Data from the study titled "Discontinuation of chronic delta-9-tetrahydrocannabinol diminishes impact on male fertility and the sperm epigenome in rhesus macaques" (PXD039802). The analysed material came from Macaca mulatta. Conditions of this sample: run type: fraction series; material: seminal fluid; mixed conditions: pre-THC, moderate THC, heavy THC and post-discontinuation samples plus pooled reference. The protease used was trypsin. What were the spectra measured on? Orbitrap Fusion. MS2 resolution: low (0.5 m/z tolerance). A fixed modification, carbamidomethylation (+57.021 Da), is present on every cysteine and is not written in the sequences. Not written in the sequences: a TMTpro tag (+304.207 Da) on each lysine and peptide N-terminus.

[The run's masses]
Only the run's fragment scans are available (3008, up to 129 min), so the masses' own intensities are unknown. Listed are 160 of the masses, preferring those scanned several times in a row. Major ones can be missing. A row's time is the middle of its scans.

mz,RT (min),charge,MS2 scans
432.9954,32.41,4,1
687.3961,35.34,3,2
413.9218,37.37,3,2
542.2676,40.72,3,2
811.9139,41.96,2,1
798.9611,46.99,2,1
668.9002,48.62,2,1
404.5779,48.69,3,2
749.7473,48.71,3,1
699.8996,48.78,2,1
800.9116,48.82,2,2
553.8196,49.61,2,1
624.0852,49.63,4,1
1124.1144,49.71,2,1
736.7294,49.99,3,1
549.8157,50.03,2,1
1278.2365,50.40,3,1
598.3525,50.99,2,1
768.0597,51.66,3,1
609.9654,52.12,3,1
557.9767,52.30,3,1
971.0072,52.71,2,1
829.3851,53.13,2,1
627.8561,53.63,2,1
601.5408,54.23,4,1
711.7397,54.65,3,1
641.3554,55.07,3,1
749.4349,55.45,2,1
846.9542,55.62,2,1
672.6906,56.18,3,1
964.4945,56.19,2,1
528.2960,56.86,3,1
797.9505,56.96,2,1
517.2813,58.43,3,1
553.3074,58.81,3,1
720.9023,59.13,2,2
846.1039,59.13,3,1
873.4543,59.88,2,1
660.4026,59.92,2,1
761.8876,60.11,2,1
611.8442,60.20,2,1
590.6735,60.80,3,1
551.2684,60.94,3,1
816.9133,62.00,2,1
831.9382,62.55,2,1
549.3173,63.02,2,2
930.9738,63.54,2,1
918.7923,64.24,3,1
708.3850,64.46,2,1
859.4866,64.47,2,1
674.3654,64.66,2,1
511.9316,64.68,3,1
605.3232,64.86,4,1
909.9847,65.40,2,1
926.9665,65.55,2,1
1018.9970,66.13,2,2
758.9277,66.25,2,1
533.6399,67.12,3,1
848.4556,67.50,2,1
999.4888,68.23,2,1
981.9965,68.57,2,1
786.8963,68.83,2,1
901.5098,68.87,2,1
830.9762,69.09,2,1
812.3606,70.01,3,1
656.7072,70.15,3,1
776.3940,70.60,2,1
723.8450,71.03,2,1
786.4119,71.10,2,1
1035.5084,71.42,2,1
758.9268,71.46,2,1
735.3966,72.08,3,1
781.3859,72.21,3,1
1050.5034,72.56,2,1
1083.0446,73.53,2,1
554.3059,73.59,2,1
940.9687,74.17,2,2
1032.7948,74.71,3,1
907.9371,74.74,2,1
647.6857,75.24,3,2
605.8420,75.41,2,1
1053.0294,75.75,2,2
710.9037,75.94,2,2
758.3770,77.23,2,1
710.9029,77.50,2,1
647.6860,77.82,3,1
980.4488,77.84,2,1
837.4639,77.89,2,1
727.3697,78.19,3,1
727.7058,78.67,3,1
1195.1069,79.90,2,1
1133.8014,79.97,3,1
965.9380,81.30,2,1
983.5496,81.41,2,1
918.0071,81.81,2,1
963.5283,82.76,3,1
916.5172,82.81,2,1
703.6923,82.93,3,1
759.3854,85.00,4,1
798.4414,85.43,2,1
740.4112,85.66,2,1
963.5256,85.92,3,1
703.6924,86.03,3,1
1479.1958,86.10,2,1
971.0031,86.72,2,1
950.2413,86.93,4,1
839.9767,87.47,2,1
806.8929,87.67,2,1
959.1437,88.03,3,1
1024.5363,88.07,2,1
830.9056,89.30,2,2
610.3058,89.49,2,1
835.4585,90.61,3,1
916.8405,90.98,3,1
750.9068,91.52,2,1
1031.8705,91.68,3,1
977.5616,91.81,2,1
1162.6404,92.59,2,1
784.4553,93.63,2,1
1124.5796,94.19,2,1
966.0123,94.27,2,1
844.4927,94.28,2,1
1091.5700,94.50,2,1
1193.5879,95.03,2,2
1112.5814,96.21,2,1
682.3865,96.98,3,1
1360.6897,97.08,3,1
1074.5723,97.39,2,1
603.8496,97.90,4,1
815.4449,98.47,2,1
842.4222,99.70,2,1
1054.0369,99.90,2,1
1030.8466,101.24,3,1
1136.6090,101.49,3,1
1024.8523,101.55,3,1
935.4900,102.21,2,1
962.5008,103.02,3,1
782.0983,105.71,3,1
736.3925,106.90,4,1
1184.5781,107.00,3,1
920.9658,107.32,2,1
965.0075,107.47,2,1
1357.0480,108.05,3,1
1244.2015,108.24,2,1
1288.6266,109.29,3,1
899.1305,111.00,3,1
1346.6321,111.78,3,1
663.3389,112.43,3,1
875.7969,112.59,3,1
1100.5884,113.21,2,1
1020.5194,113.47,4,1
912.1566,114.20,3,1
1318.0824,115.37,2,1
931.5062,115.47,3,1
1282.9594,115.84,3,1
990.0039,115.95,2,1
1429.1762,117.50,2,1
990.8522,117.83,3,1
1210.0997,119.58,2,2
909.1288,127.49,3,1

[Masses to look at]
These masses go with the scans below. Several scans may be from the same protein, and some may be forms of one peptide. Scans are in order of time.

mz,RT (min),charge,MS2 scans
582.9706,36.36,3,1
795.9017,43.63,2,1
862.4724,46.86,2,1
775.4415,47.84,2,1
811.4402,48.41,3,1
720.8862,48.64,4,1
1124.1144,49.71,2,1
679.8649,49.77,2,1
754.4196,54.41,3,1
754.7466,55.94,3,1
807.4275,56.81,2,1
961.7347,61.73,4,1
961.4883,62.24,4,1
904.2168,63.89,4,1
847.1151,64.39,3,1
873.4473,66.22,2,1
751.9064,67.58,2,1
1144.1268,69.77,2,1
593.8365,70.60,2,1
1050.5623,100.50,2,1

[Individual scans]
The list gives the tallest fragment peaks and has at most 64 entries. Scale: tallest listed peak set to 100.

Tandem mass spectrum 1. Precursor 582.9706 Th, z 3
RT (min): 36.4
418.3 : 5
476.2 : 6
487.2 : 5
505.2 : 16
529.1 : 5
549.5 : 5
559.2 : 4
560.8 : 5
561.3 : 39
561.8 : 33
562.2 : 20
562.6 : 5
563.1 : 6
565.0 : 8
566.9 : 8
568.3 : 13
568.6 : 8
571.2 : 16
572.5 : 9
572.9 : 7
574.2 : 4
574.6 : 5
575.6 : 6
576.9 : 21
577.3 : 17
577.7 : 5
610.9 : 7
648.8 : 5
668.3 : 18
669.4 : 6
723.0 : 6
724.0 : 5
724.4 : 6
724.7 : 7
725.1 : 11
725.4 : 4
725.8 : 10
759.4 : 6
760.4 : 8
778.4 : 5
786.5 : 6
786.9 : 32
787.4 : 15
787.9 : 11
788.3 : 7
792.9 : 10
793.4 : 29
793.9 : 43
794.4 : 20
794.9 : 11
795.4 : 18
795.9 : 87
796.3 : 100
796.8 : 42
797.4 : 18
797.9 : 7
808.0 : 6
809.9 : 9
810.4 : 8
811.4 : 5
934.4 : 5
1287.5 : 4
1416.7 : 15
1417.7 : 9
Rank 1: ISYQSSSTEERR
Probability correct: 0.99
Assigned peaks:
* 796.3 = b4
* 786.9 = b11^2
* 576.9 = precursor-18^3
* 668.3 = b3
* 505.2 = b2
* 1416.7 = b10
* 1417.7 = b10 iso1
* 759.4 = y6-18
* 669.4 = b3 iso1
* 476.2 = y8^2
* 418.3 = b1
* 934.4 = y8-17
* 487.2 = b2-18
* 1287.5 = b9

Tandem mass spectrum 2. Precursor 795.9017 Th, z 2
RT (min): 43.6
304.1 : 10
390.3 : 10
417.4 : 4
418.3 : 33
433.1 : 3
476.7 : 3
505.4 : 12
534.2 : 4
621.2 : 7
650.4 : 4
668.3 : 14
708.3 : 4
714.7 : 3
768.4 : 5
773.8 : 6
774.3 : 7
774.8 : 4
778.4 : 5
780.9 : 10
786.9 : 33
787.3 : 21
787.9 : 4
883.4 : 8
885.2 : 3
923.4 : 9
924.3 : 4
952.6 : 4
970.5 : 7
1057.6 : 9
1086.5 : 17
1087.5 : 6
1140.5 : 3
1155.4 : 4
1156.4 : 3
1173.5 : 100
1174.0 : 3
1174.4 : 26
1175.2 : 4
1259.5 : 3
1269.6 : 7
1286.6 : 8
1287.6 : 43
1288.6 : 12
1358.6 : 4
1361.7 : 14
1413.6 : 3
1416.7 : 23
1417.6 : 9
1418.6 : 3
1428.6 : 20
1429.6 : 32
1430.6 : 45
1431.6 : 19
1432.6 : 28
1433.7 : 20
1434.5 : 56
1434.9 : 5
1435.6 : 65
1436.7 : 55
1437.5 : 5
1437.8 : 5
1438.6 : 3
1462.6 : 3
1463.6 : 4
Against scan 1, this peptide measures about 156.10 Da lighter. The peaks in common include that scan's b1, b2, b3, b9 and b10.
Rank 1: ISYQSSSTEER
Probability correct: 0.99
Assigned peaks:
* 1173.5 = y10
* 1287.6 = b9
* 786.9 = precursor-18^2
* 418.3 = b1
* 1416.7 = b10
* 1086.5 = y9
* 668.3 = b3
* 505.4 = b2
* 1288.6 = b9 iso1
* 304.1 = y2
* 390.3 = a1
* 1417.6 = b10 iso1
* 923.4 = y8
* 1057.6 = b7
* 883.4 = b5
* 970.5 = b6
* 1269.6 = b9-18
* 621.2 = y5
* 1087.5 = y9 iso1
* 768.4 = a4
* 708.3 = y6
* 650.4 = b3-18
* 924.3 = y8 iso1
* 1155.4 = y10-18
* 534.2 = y4
* 952.6 = b6-18
* 433.1 = y3

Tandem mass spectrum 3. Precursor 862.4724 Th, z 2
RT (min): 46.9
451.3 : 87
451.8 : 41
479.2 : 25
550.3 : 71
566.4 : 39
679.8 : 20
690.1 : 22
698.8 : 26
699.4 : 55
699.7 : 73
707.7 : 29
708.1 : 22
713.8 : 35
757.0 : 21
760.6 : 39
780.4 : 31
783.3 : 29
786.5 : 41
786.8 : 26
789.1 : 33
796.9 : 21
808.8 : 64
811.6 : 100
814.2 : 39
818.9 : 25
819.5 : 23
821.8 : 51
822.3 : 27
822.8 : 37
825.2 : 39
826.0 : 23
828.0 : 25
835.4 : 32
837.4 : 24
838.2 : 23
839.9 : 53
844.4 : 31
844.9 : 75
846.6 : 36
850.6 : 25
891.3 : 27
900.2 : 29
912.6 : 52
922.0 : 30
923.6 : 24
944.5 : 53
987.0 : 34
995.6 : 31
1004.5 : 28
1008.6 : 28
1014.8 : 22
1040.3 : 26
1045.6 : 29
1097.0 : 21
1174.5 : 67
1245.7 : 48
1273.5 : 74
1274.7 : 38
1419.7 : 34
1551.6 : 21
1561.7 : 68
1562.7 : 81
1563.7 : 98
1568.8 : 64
Rank 1: SSSYSQTEVK
Probability correct: 0.99
Assigned peaks:
* 451.3 = y1 or a2
* 1273.5 = b9
* 550.3 = y2
* 1174.5 = b8
* 944.5 = b6
* 1245.7 = y8
* 566.4 = b3
* 1274.7 = b9 iso1
* 780.4 = y4
* 995.6 = y6
* 1045.6 = b7
* 479.2 = b2

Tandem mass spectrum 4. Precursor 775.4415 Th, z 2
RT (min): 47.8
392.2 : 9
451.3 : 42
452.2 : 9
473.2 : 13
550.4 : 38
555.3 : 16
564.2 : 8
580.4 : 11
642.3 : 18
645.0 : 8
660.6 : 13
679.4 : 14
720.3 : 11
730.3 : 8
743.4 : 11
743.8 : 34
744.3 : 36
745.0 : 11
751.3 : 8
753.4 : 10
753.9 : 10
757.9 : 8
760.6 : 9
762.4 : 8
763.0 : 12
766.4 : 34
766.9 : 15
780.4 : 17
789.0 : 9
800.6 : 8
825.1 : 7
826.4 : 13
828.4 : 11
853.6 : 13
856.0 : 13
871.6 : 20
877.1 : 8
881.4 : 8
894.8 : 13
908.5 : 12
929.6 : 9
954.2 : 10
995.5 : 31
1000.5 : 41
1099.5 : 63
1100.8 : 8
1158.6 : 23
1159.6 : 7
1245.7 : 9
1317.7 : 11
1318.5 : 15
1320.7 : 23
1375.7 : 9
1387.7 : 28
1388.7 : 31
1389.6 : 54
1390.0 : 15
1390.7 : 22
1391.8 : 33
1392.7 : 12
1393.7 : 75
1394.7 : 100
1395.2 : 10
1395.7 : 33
Compared with scan 3, the neutral mass is about 174.06 Da lighter. Shared peaks include scan 3's y2, y4 and y6. Shifted by that mass: that scan's b3 to 392.2 (b1 here), b7 to 871.6 (b5 here), b8 to 1000.5 (b6 here), b9 to 1099.5 (b7 here).
Rank 1: SYSQTEVK
Probability correct: 0.99
Assigned peaks:
* 1099.5 = b7
* 451.3 = y1
* 1000.5 = b6
* 550.4 = y2
* 766.4 = precursor-18^2
* 995.5 = y6
* 1158.6 = y7
* 871.6 = b5
* 642.3 = b3
* 780.4 = y4
* 555.3 = b2
* 679.4 = y3
* 908.5 = y5
* 753.4 = b4-17
* 452.2 = y1 iso1
* 392.2 = b1
* 762.4 = y4-18
* 1159.6 = y7 iso1

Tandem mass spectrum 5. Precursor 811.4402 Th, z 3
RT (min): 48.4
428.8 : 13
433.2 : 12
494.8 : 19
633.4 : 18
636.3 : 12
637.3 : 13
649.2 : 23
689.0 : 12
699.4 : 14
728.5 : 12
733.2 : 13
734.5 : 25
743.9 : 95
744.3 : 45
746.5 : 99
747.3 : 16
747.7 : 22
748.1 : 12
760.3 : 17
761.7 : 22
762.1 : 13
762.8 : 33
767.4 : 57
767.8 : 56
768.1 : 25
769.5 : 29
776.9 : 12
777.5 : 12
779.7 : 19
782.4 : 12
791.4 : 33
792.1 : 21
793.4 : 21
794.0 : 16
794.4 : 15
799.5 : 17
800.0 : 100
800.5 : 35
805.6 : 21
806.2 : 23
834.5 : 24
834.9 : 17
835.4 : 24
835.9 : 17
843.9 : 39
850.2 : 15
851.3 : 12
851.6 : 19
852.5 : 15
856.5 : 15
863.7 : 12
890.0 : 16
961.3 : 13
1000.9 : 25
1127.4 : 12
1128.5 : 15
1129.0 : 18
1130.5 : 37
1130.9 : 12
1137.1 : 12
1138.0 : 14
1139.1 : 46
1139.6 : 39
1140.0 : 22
Rank 1: QVTIPSQEQEHSQKAN
Probability correct: 0.99
Assigned peaks:
* 746.5 = b4
* 743.9 = b14^3
* 767.8 = b15^3
* 843.9 = y12^2
* 791.4 = b11^2
* 805.6 = precursor-18^3
* 851.6 = y5
* 633.4 = b3
* 834.9 = b12^2 or y12-18^2
* 747.3 = b4 iso1
* 433.2 = b1
* 636.3 = y3
* 728.5 = b4-18

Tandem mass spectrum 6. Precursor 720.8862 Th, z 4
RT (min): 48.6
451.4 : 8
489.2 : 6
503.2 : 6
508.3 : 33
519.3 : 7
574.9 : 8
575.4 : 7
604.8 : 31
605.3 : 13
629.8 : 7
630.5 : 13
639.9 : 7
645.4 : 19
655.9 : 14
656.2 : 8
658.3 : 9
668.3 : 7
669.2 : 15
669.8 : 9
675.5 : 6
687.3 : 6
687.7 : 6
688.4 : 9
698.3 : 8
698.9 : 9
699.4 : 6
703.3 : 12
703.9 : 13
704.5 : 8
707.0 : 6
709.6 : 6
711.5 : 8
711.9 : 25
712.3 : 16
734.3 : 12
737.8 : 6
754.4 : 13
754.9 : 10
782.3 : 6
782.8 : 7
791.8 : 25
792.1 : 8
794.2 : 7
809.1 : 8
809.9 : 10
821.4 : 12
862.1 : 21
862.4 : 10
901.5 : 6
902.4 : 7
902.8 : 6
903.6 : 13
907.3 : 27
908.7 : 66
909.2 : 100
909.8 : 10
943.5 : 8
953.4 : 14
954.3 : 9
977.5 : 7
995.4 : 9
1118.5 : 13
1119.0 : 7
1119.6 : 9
Rank 1: DVSQSSSYSQTEEKAHGK
Probability correct: 0.99
Assigned peaks:
* 508.3 = y2
* 862.1 = y10^2
* 645.4 = y3
* 754.4 = y8^2
* 703.9 = y7^2
* 1118.5 = b15^2
* 821.4 = b5
* 734.3 = b4
* 995.4 = b7
* 574.9 = y5^2 or y10^3
* 943.5 = y11^2
* 451.4 = y1
* 519.3 = b2
* 977.5 = b7-18
* 737.8 = b11^2

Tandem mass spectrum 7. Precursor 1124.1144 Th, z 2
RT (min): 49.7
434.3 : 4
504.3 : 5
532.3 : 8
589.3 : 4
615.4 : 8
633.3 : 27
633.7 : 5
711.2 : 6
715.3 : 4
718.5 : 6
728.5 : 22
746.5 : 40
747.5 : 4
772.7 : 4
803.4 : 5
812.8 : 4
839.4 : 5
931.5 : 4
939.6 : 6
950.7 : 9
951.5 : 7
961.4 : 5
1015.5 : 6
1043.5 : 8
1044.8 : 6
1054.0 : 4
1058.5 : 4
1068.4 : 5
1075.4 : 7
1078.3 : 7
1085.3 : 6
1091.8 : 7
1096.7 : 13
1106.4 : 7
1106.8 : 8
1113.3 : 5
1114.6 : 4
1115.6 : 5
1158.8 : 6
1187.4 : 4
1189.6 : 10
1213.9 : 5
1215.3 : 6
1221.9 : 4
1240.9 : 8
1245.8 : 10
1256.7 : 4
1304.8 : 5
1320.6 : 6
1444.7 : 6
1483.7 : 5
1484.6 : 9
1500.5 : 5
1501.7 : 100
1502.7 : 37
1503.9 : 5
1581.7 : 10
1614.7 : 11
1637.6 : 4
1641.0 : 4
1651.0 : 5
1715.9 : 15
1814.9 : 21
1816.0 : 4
Rank 1: QVTIPSQEQEHSQK
Probability correct: 0.99
Assigned peaks:
* 1501.7 = y10
* 746.5 = b4
* 1502.7 = y10 iso1
* 633.3 = b3
* 728.5 = b4-18
* 1814.9 = y13
* 1715.9 = y12
* 1614.7 = y11
* 1581.7 = b11
* 1189.6 = y7
* 615.4 = b3-18
* 532.3 = b2
* 1043.5 = y6-17
* 718.5 = a4
* 1444.7 = b10
* 1483.7 = y10-18
* 803.4 = y4
* 504.3 = a2
* 434.3 = y1-17
* 747.5 = b4 iso1
* 1058.5 = b7
* 1816.0 = y13 iso1

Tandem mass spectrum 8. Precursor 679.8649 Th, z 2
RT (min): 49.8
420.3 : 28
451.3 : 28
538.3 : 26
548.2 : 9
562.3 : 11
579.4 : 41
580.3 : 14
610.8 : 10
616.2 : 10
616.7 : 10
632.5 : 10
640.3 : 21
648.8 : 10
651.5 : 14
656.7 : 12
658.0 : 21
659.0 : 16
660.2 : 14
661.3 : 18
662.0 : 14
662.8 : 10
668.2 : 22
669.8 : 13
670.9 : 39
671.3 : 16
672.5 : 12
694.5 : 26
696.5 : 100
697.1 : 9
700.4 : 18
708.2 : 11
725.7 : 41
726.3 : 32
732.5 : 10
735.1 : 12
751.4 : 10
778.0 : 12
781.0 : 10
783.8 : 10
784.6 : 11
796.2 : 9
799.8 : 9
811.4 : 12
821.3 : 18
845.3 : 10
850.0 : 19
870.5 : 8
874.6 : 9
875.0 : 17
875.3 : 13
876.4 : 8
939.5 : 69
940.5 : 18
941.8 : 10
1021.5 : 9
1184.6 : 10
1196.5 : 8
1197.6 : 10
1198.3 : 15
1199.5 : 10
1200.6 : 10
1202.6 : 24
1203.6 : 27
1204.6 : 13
Rank 1: DVSQSSIYR
Probability correct: 0.95
Assigned peaks:
* 939.5 = y8
* 670.9 = precursor-18^2
* 451.3 = y3
* 420.3 = b1
* 538.3 = y4
* 940.5 = y8 iso1
* 1184.6 = b8
* 1021.5 = b7

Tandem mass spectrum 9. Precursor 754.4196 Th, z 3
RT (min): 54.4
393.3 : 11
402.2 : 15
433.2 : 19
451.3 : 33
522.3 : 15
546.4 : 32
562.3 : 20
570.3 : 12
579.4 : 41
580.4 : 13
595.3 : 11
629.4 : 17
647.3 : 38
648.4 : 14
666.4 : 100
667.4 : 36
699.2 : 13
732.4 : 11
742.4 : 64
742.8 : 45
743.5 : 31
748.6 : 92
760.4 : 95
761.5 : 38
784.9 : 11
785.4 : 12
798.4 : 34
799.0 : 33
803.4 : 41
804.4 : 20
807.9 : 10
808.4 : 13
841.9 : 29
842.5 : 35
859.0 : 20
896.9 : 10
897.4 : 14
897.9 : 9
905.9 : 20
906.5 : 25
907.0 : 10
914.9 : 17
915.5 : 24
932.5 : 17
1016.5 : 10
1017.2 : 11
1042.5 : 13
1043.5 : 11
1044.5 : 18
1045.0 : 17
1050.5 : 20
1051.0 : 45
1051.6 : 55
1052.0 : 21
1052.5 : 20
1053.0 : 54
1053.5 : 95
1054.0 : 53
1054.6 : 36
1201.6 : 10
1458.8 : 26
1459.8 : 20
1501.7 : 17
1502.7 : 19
Rank 1: QITIPSQEQEHSQK
Probability correct: 0.99
Assigned peaks:
* 666.4 = y3
* 760.4 = b4
* 748.6 = precursor-18^3
* 742.4 = b4-18 or y10-18^2
* 803.4 = y4
* 579.4 = y2
* 647.3 = b3
* 761.5 = b4 iso1
* 667.4 = y3 iso1
* 798.4 = b11^2
* 451.3 = y1
* 546.4 = b2
* 841.9 = b12^2
* 1458.8 = b10
* 905.9 = b13^2 or y13-18^2
* 804.4 = y4 iso1
* 562.3 = y2-17
* 1459.8 = b10 iso1
* 1502.7 = y10 iso1
* 433.2 = b1
* 629.4 = b3-18
* 1501.7 = y10
* 914.9 = y13^2
* 932.5 = y5
* 402.2 = y4^2
* 897.4 = b13-17^2 or b13-18^2
* 580.4 = y2 iso1
* 1042.5 = y6-18
* 808.4 = y11^2
* 785.4 = y4-18
* 732.4 = a4
* 595.3 = y7^2
* 1201.6 = b8

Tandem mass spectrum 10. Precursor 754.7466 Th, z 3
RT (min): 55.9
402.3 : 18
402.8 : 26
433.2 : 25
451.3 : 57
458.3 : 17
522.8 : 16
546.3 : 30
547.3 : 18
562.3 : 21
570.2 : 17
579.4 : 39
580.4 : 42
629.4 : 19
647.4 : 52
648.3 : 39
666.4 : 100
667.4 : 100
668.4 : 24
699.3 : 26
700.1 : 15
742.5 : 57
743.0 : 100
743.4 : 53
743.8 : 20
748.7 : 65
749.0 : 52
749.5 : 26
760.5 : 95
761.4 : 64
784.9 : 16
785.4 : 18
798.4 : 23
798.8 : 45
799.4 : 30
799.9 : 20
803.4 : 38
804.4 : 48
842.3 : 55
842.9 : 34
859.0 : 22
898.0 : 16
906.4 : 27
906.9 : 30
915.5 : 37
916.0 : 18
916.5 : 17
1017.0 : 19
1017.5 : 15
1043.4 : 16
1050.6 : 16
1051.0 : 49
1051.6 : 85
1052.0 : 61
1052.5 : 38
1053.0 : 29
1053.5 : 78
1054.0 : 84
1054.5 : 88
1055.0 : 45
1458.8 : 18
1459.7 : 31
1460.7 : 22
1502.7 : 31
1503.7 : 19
Relative to scan 9, this peptide measures about 0.98 Da heavier. The peaks in common include that scan's b4, b11^2, b12^2, y1, y2, y3, y4 and y4^2.
Rank 1: QITIPSQEQ(deam)EHSQK
Probability correct: 0.65
Not ruled out: QITIPSQ(deam)EQEHSQK, probability 0.30
Assigned peaks, taking the likeliest candidate:
* 666.4 = y3
* 760.5 = b4
* 748.7 = precursor-18^3
* 451.3 = y1
* 742.5 = b4-18
* 842.3 = b12^2
* 647.4 = b3
* 798.8 = b11^2
* 579.4 = y2
* 803.4 = y4
* 915.5 = y13^2
* 1502.7 = y10
* 1459.7 = b10
* 906.9 = b13^2
* 546.3 = b2
* 433.2 = b1
* 859.0 = y12^2
* 1460.7 = b10 iso1
* 562.3 = y2-17
* 1503.7 = y10 iso1
* 629.4 = b3-18
* 785.4 = y4-18
* 402.3 = y4^2
* 898.0 = b13-17^2 or b13-18^2

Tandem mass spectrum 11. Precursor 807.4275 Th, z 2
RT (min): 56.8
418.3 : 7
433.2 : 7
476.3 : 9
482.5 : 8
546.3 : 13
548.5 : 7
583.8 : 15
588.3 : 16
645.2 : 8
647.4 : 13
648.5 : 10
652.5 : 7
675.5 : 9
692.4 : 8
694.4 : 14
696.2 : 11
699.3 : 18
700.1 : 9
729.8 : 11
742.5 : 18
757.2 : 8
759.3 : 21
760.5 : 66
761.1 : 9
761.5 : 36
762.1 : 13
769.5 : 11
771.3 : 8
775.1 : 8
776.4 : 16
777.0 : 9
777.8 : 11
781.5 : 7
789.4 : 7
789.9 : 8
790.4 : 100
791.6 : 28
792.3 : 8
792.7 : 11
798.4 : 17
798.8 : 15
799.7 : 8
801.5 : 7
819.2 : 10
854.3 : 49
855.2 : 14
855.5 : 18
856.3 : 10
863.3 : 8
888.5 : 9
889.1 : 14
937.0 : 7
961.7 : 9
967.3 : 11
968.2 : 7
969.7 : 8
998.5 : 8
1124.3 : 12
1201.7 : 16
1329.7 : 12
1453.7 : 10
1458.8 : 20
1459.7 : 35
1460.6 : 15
Against scan 9, the neutral mass is about 647.40 Da lighter. Shared peaks include that scan's b1, b2, b3, b4, b8 and b10. Shifted by that mass: that scan's y10 to 854.3 (y7 here).
Rank 1: QITIPSQEQEH
Probability correct: 0.99
Assigned peaks:
* 760.5 = b4
* 854.3 = y7
* 1458.8 = b10
* 742.5 = b4-18
* 798.4 = precursor-18^2
* 1201.7 = b8
* 855.2 = y7 iso1
* 647.4 = b3
* 546.3 = b2
* 1329.7 = b9
* 967.3 = y8
* 757.2 = y6
* 968.2 = y8 iso1
* 433.2 = b1

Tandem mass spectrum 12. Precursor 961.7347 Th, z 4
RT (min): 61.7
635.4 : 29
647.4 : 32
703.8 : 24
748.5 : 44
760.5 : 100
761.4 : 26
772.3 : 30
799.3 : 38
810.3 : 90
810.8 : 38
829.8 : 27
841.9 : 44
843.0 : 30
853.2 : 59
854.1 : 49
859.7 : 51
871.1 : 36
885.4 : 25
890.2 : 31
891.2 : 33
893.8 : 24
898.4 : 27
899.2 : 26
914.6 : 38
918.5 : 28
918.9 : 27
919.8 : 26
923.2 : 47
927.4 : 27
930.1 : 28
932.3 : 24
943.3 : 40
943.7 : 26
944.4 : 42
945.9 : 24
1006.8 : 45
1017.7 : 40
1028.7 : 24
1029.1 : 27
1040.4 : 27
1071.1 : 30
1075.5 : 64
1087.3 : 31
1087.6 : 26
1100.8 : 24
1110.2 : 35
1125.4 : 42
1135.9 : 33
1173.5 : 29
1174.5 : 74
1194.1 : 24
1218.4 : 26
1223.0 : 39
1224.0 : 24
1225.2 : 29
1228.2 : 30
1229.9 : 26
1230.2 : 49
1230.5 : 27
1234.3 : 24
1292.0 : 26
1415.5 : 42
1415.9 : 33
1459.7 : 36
Rank 1: QITIPSQEQEHSQKAN(deam)EISYQSSSTEER
Probability correct: 0.25
Not ruled out: QITIPSQEQ(deam)EHSQKANEISYQSSSTEER, probability 0.20; QITIPSQEQEHSQKANEISYQ(deam)SSSTEER, probability 0.15; QITIPSQ(deam)EQEHSQKANEISYQSSSTEER, probability 0.10
Assigned peaks, taking the likeliest candidate:
* 760.5 = b4
* 1075.5 = b23^3
* 923.2 = y8
* 841.9 = b12^2
* 748.5 = b14^3
* 1125.4 = y17^2
* 1415.5 = y12
* 944.4 = b6
* 1017.7 = y15^2
* 891.2 = b18^3
* 647.4 = b3
* 772.3 = b15^3
* 1173.5 = y10
* 927.4 = b6-17
* 761.4 = b4 iso1
* 1194.1 = y18^2

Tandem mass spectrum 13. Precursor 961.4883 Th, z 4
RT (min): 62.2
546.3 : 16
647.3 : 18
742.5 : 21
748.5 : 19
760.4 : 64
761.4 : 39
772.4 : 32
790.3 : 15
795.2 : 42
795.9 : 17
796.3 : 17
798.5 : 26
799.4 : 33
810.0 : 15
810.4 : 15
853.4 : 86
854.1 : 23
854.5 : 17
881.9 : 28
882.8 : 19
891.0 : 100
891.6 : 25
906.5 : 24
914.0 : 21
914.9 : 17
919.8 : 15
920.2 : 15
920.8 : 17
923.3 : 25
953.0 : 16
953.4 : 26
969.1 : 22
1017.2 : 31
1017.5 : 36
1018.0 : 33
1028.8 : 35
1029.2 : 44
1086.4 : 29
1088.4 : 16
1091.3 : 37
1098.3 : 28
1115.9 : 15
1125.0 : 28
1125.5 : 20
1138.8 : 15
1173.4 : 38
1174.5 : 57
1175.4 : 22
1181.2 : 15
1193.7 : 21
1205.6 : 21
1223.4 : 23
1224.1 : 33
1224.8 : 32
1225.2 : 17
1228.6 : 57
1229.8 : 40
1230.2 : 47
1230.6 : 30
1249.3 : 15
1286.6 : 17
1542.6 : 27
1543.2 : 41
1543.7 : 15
Compared with scan 9, this peptide measures about 1581.69 Da heavier. Recurring here: that scan's b2, b3, b4 and b11^2.
Rank 1: QITIPSQEQEHSQKANEISYQSSSTEER
Probability correct: 0.99
Assigned peaks:
* 891.0 = b18^3
* 853.4 = b17^3
* 760.4 = b4
* 795.2 = y7
* 761.4 = b4 iso1
* 1173.4 = y10
* 1028.8 = y24^3
* 772.4 = b15^3
* 1017.2 = y15^2
* 1086.4 = y9
* 1125.0 = y17^2
* 1542.6 = y24^2
* 798.5 = b11^2
* 923.3 = y8
* 742.5 = b4-18
* 1205.6 = b16-18^2
* 748.5 = b14^3
* 647.3 = b3
* 795.9 = y18^3
* 1286.6 = y11
* 546.3 = b2

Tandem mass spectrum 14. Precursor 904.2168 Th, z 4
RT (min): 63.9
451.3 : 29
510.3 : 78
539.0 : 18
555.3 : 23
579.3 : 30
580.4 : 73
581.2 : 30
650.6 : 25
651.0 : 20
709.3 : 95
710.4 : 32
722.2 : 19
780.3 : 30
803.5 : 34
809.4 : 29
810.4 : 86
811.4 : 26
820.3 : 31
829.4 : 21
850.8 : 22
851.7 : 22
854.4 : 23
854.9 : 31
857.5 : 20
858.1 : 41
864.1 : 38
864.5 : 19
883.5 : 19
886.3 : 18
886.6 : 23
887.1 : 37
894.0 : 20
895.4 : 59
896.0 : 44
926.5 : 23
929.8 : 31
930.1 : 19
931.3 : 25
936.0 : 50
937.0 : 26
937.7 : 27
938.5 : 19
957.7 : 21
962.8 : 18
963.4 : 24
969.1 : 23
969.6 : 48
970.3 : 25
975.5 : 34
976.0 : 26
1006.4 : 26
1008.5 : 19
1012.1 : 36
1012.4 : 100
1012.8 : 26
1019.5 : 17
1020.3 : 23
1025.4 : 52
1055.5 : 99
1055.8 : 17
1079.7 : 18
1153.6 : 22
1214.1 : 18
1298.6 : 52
Rank 1: LHYGEN(deam)GVQKDVSQSSSYSQTEEK
Probability correct: 0.90
Assigned peaks:
* 1012.4 = b22^3
* 1055.5 = b23^3
* 709.3 = y3
* 810.4 = y4
* 510.3 = b6^2
* 580.4 = y2
* 1025.4 = y6
* 1298.6 = y18^2
* 864.1 = b18^3
* 975.5 = b12^2
* 710.4 = y3 iso1
* 581.2 = y2 iso1
* 451.3 = y1
* 811.4 = y4 iso1
* 555.3 = b2
* 651.0 = b12^3
* 1008.5 = y6-17
* 539.0 = b7^2
* 1214.1 = b17^2
* 1019.5 = b6

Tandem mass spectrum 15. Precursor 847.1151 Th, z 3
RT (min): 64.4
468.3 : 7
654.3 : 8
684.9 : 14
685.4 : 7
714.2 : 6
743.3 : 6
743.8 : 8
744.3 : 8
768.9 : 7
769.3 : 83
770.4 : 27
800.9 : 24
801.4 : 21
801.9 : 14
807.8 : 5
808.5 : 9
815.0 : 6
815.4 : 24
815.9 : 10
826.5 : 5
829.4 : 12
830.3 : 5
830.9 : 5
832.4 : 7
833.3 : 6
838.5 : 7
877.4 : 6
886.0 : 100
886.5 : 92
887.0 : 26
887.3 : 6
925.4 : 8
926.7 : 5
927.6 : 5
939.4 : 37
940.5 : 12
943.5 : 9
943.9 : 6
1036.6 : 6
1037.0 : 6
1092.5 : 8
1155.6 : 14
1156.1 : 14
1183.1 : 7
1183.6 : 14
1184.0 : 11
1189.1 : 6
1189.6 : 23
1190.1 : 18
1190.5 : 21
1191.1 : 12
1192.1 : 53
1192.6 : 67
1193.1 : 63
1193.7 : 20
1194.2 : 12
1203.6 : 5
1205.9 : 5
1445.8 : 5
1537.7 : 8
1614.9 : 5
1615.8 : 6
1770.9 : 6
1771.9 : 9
Rank 1: YGEN(deam)GVQKDVSQSSIYR
Probability correct: 0.99
Assigned peaks:
* 886.0 = y13^2
* 769.3 = b4
* 939.4 = y8
* 770.4 = b4 iso1
* 800.9 = b9^2
* 1183.6 = b16^2
* 940.5 = y8 iso1
* 943.5 = y14^2
* 925.4 = b6
* 654.3 = b3
* 468.3 = b1
* 1615.8 = y11 iso1
* 1770.9 = y13
* 743.3 = b8^2
* 1614.9 = y11
* 807.8 = y11^2
* 826.5 = b5

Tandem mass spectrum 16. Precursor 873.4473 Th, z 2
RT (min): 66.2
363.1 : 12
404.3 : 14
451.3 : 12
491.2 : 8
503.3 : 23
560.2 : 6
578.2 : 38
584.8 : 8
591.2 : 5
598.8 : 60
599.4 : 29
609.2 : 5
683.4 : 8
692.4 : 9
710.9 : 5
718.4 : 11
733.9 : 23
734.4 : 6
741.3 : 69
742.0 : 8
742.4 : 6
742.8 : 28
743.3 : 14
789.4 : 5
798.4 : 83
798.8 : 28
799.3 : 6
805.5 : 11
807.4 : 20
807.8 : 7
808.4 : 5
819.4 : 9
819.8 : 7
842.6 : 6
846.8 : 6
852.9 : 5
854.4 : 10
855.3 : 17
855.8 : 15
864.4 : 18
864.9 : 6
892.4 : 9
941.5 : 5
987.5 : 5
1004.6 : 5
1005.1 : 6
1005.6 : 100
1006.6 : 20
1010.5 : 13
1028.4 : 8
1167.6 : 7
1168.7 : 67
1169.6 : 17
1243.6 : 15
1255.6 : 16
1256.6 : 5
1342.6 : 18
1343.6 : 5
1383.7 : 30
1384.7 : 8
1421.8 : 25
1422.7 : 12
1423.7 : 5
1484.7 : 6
Rank 1: VVSQSSIYSQTEN
Probability correct: 0.99
Assigned peaks:
* 1005.6 = b7
* 741.3 = y6
* 1168.7 = b8
* 578.2 = y5
* 1383.7 = b10
* 503.3 = b2
* 1006.6 = b7 iso1
* 864.4 = precursor-18^2
* 1342.6 = y12
* 1169.6 = b8 iso1
* 1255.6 = b9
* 1243.6 = y11
* 404.3 = b1
* 363.1 = y3
* 805.5 = b5
* 718.4 = b4
* 854.4 = y7
* 892.4 = b6
* 491.2 = y4
* 1028.4 = y9
* 1384.7 = b10 iso1
* 560.2 = y5-18
* 1484.7 = b11
* 987.5 = b7-18
* 1343.6 = y12 iso1
* 941.5 = y8
* 1256.6 = b9 iso1

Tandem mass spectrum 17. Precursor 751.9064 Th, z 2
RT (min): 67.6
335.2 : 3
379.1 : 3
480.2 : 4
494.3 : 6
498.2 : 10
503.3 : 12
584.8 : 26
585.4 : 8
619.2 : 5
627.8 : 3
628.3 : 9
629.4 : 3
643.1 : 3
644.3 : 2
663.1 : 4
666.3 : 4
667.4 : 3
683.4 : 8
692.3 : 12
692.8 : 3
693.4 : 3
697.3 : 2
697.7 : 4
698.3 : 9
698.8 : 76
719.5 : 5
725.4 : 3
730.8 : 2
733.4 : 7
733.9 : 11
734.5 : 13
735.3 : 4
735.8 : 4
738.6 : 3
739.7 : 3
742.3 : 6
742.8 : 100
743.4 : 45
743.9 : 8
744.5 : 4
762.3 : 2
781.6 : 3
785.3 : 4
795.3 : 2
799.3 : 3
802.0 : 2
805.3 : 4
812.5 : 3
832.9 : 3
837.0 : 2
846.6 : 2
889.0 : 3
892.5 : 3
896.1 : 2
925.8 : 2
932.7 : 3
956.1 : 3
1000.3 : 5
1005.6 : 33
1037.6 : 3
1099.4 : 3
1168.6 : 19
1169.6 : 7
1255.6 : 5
Against scan 16, this peptide measures about 243.08 Da lighter. Recurring here: that scan's b2, b6, b7, b8 and b9. Shifted by that mass: scan 16's y5 to 335.2 (y3 here), y6 to 498.2 (y4 here), y8 to 698.3 (y6 here), y9 to 785.3 (y7 here), y11 to 1000.3 (y9 here).
Rank 1: VVSQSSIYSQT
Probability correct: 0.99
Assigned peaks:
* 742.8 = precursor-18^2
* 1005.6 = b7
* 1168.6 = b8
* 503.3 = b2
* 498.2 = y4
* 698.3 = y6
* 1169.6 = b8 iso1
* 1255.6 = b9
* 1000.3 = y9
* 785.3 = y7
* 480.2 = y4-18
* 335.2 = y3
* 892.5 = b6

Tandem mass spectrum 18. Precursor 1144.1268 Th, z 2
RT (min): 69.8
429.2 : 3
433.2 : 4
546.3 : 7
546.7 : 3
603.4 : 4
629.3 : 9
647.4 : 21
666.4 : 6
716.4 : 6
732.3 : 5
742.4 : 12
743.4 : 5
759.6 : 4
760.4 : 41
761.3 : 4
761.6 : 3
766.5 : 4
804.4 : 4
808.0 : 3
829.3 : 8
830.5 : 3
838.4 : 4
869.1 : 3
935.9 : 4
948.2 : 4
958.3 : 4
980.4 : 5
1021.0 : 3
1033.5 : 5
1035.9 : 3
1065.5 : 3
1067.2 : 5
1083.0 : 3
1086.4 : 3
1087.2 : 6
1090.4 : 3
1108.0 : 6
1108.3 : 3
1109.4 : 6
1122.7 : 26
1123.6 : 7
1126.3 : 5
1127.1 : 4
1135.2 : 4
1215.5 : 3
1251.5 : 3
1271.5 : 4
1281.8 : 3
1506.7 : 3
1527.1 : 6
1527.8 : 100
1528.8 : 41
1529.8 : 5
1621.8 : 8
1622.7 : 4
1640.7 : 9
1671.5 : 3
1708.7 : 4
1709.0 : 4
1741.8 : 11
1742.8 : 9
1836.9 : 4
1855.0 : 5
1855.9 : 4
Rank 1: QITIPSQEQEYSQK
Probability correct: 0.99
Assigned peaks:
* 1527.8 = y10
* 1528.8 = y10 iso1
* 760.4 = b4
* 647.4 = b3
* 742.4 = b4-18
* 1741.8 = y12
* 1742.8 = y12 iso1
* 629.3 = b3-18
* 1640.7 = y11
* 1621.8 = b11
* 829.3 = y4
* 546.3 = b2
* 666.4 = y3
* 1855.0 = y13
* 1622.7 = b11 iso1
* 761.3 = b4 iso1
* 958.3 = y5
* 1135.2 = precursor-18^2
* 1855.9 = y13 iso1
* 1215.5 = y7
* 1086.4 = y6
* 830.5 = y4 iso1

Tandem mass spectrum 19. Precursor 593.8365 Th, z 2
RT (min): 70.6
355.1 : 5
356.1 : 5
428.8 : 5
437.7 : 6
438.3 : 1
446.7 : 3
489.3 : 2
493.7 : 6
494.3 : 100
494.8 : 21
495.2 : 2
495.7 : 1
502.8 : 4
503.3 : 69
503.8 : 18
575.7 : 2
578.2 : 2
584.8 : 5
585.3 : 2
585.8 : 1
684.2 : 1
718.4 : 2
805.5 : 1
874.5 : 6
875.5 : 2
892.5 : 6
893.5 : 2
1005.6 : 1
Relative to scan 16, the neutral mass is about 559.22 Da lighter. Shared peaks include that scan's b2, b4 and b6.
Rank 1: VVSQSSIY
Probability correct: 0.99
Assigned peaks:
* 503.3 = b2
* 874.5 = b6-18
* 892.5 = b6
* 584.8 = precursor-18^2
* 893.5 = b6 iso1
* 718.4 = b4

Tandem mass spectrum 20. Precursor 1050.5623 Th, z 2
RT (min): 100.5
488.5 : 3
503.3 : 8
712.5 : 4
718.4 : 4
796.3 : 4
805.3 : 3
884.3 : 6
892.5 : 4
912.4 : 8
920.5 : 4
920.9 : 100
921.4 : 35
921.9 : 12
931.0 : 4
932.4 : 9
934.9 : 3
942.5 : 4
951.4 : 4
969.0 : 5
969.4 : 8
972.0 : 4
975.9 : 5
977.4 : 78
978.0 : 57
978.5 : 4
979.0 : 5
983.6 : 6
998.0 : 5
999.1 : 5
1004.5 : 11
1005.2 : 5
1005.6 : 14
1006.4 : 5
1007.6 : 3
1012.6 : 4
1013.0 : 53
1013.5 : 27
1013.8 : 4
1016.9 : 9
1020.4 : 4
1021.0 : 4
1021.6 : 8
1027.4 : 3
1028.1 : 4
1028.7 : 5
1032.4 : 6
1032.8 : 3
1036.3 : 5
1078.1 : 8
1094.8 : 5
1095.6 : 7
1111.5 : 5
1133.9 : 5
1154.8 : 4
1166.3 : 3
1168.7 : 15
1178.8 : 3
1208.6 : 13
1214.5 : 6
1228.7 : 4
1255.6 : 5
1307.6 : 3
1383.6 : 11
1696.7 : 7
Relative to scan 16, this peptide measures about 354.23 Da heavier. Recurring here: that scan's b2, b4, b5, b6, b7, b8, b9 and b10. Moved by the same mass: scan 16's y5 to 932.4 (y9 here), y6 to 1095.6 (y10 here), y7 to 1208.6 (y11 here).
Rank 1: VVSQSSIYSQTENLIAG
Probability correct: 0.90
Assigned peaks:
* 1168.7 = b8
* 1005.6 = b7
* 1208.6 = y11
* 1383.6 = b10
* 932.4 = y9
* 503.3 = b2
* 1095.6 = y10
* 1255.6 = b9
* 718.4 = b4
* 892.5 = b6
* 805.3 = b5

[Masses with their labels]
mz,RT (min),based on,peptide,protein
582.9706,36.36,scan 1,ISYQSSSTEERR,Semenogelin II (A0A5F8AN13)
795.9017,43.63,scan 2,ISYQSSSTEER,Semenogelin II (A0A5F8AN13)
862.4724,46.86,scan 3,SSSYSQTEVK,Semenogelin II (A0A5F8AN13)
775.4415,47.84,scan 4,SYSQTEVK,Semenogelin II (A0A5F8AN13)
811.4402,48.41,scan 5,QVTIPSQEQEHSQKAN,Semenogelin II (A0A5F8AN13)
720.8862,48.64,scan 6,DVSQSSSYSQTEEKAHGK,Semenogelin II (A0A5F8AN13)
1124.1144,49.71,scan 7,QVTIPSQEQEHSQK,Semenogelin II (A0A5F8AN13)
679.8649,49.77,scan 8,DVSQSSIYR,Semenogelin II (A0A5F8AN13)
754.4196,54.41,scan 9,QITIPSQEQEHSQK,Semenogelin II (A0A5F8AN13)
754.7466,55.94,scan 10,QITIPSQEQ(deam)EHSQK (site uncertain),Semenogelin II (A0A5F8AN13)
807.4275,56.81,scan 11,QITIPSQEQEH,Semenogelin II (A0A5F8AN13)
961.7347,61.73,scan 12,QITIPSQEQEHSQKAN(deam)EISYQSSSTEER (only a guess),"Semenogelin II (A0A5F8AN13), if the peptide is right"
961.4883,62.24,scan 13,QITIPSQEQEHSQKANEISYQSSSTEER,Semenogelin II (A0A5F8AN13)
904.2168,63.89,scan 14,LHYGEN(deam)GVQKDVSQSSSYSQTEEK,Semenogelin II (A0A5F8AN13)
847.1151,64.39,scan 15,YGEN(deam)GVQKDVSQSSIYR,Semenogelin II (A0A5F8AN13)
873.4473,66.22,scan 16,VVSQSSIYSQTEN,Semenogelin II (A0A5F8AN13)
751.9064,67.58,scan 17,VVSQSSIYSQT,Semenogelin II (A0A5F8AN13)
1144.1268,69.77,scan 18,QITIPSQEQEYSQK,Semenogelin II (A0A5F8AN13)
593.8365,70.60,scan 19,VVSQSSIY,Semenogelin II (A0A5F8AN13)
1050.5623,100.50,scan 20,VVSQSSIYSQTENLIAG,Semenogelin II (A0A5F8AN13)

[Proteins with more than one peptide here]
- Scans 1, 2, 3, 4, 5, 6, 7, 8, 9, 10, 11, 13, 14, 15, 16, 17, 18, 19 and 20: 18 peptides of Semenogelin II (A0A5F8AN13). These scans cover residues 306-315, 323-351, 354-370, 383-398, 443-456, 532-559 and 662-678 of its 756 residues. Scan 12 may belong here too.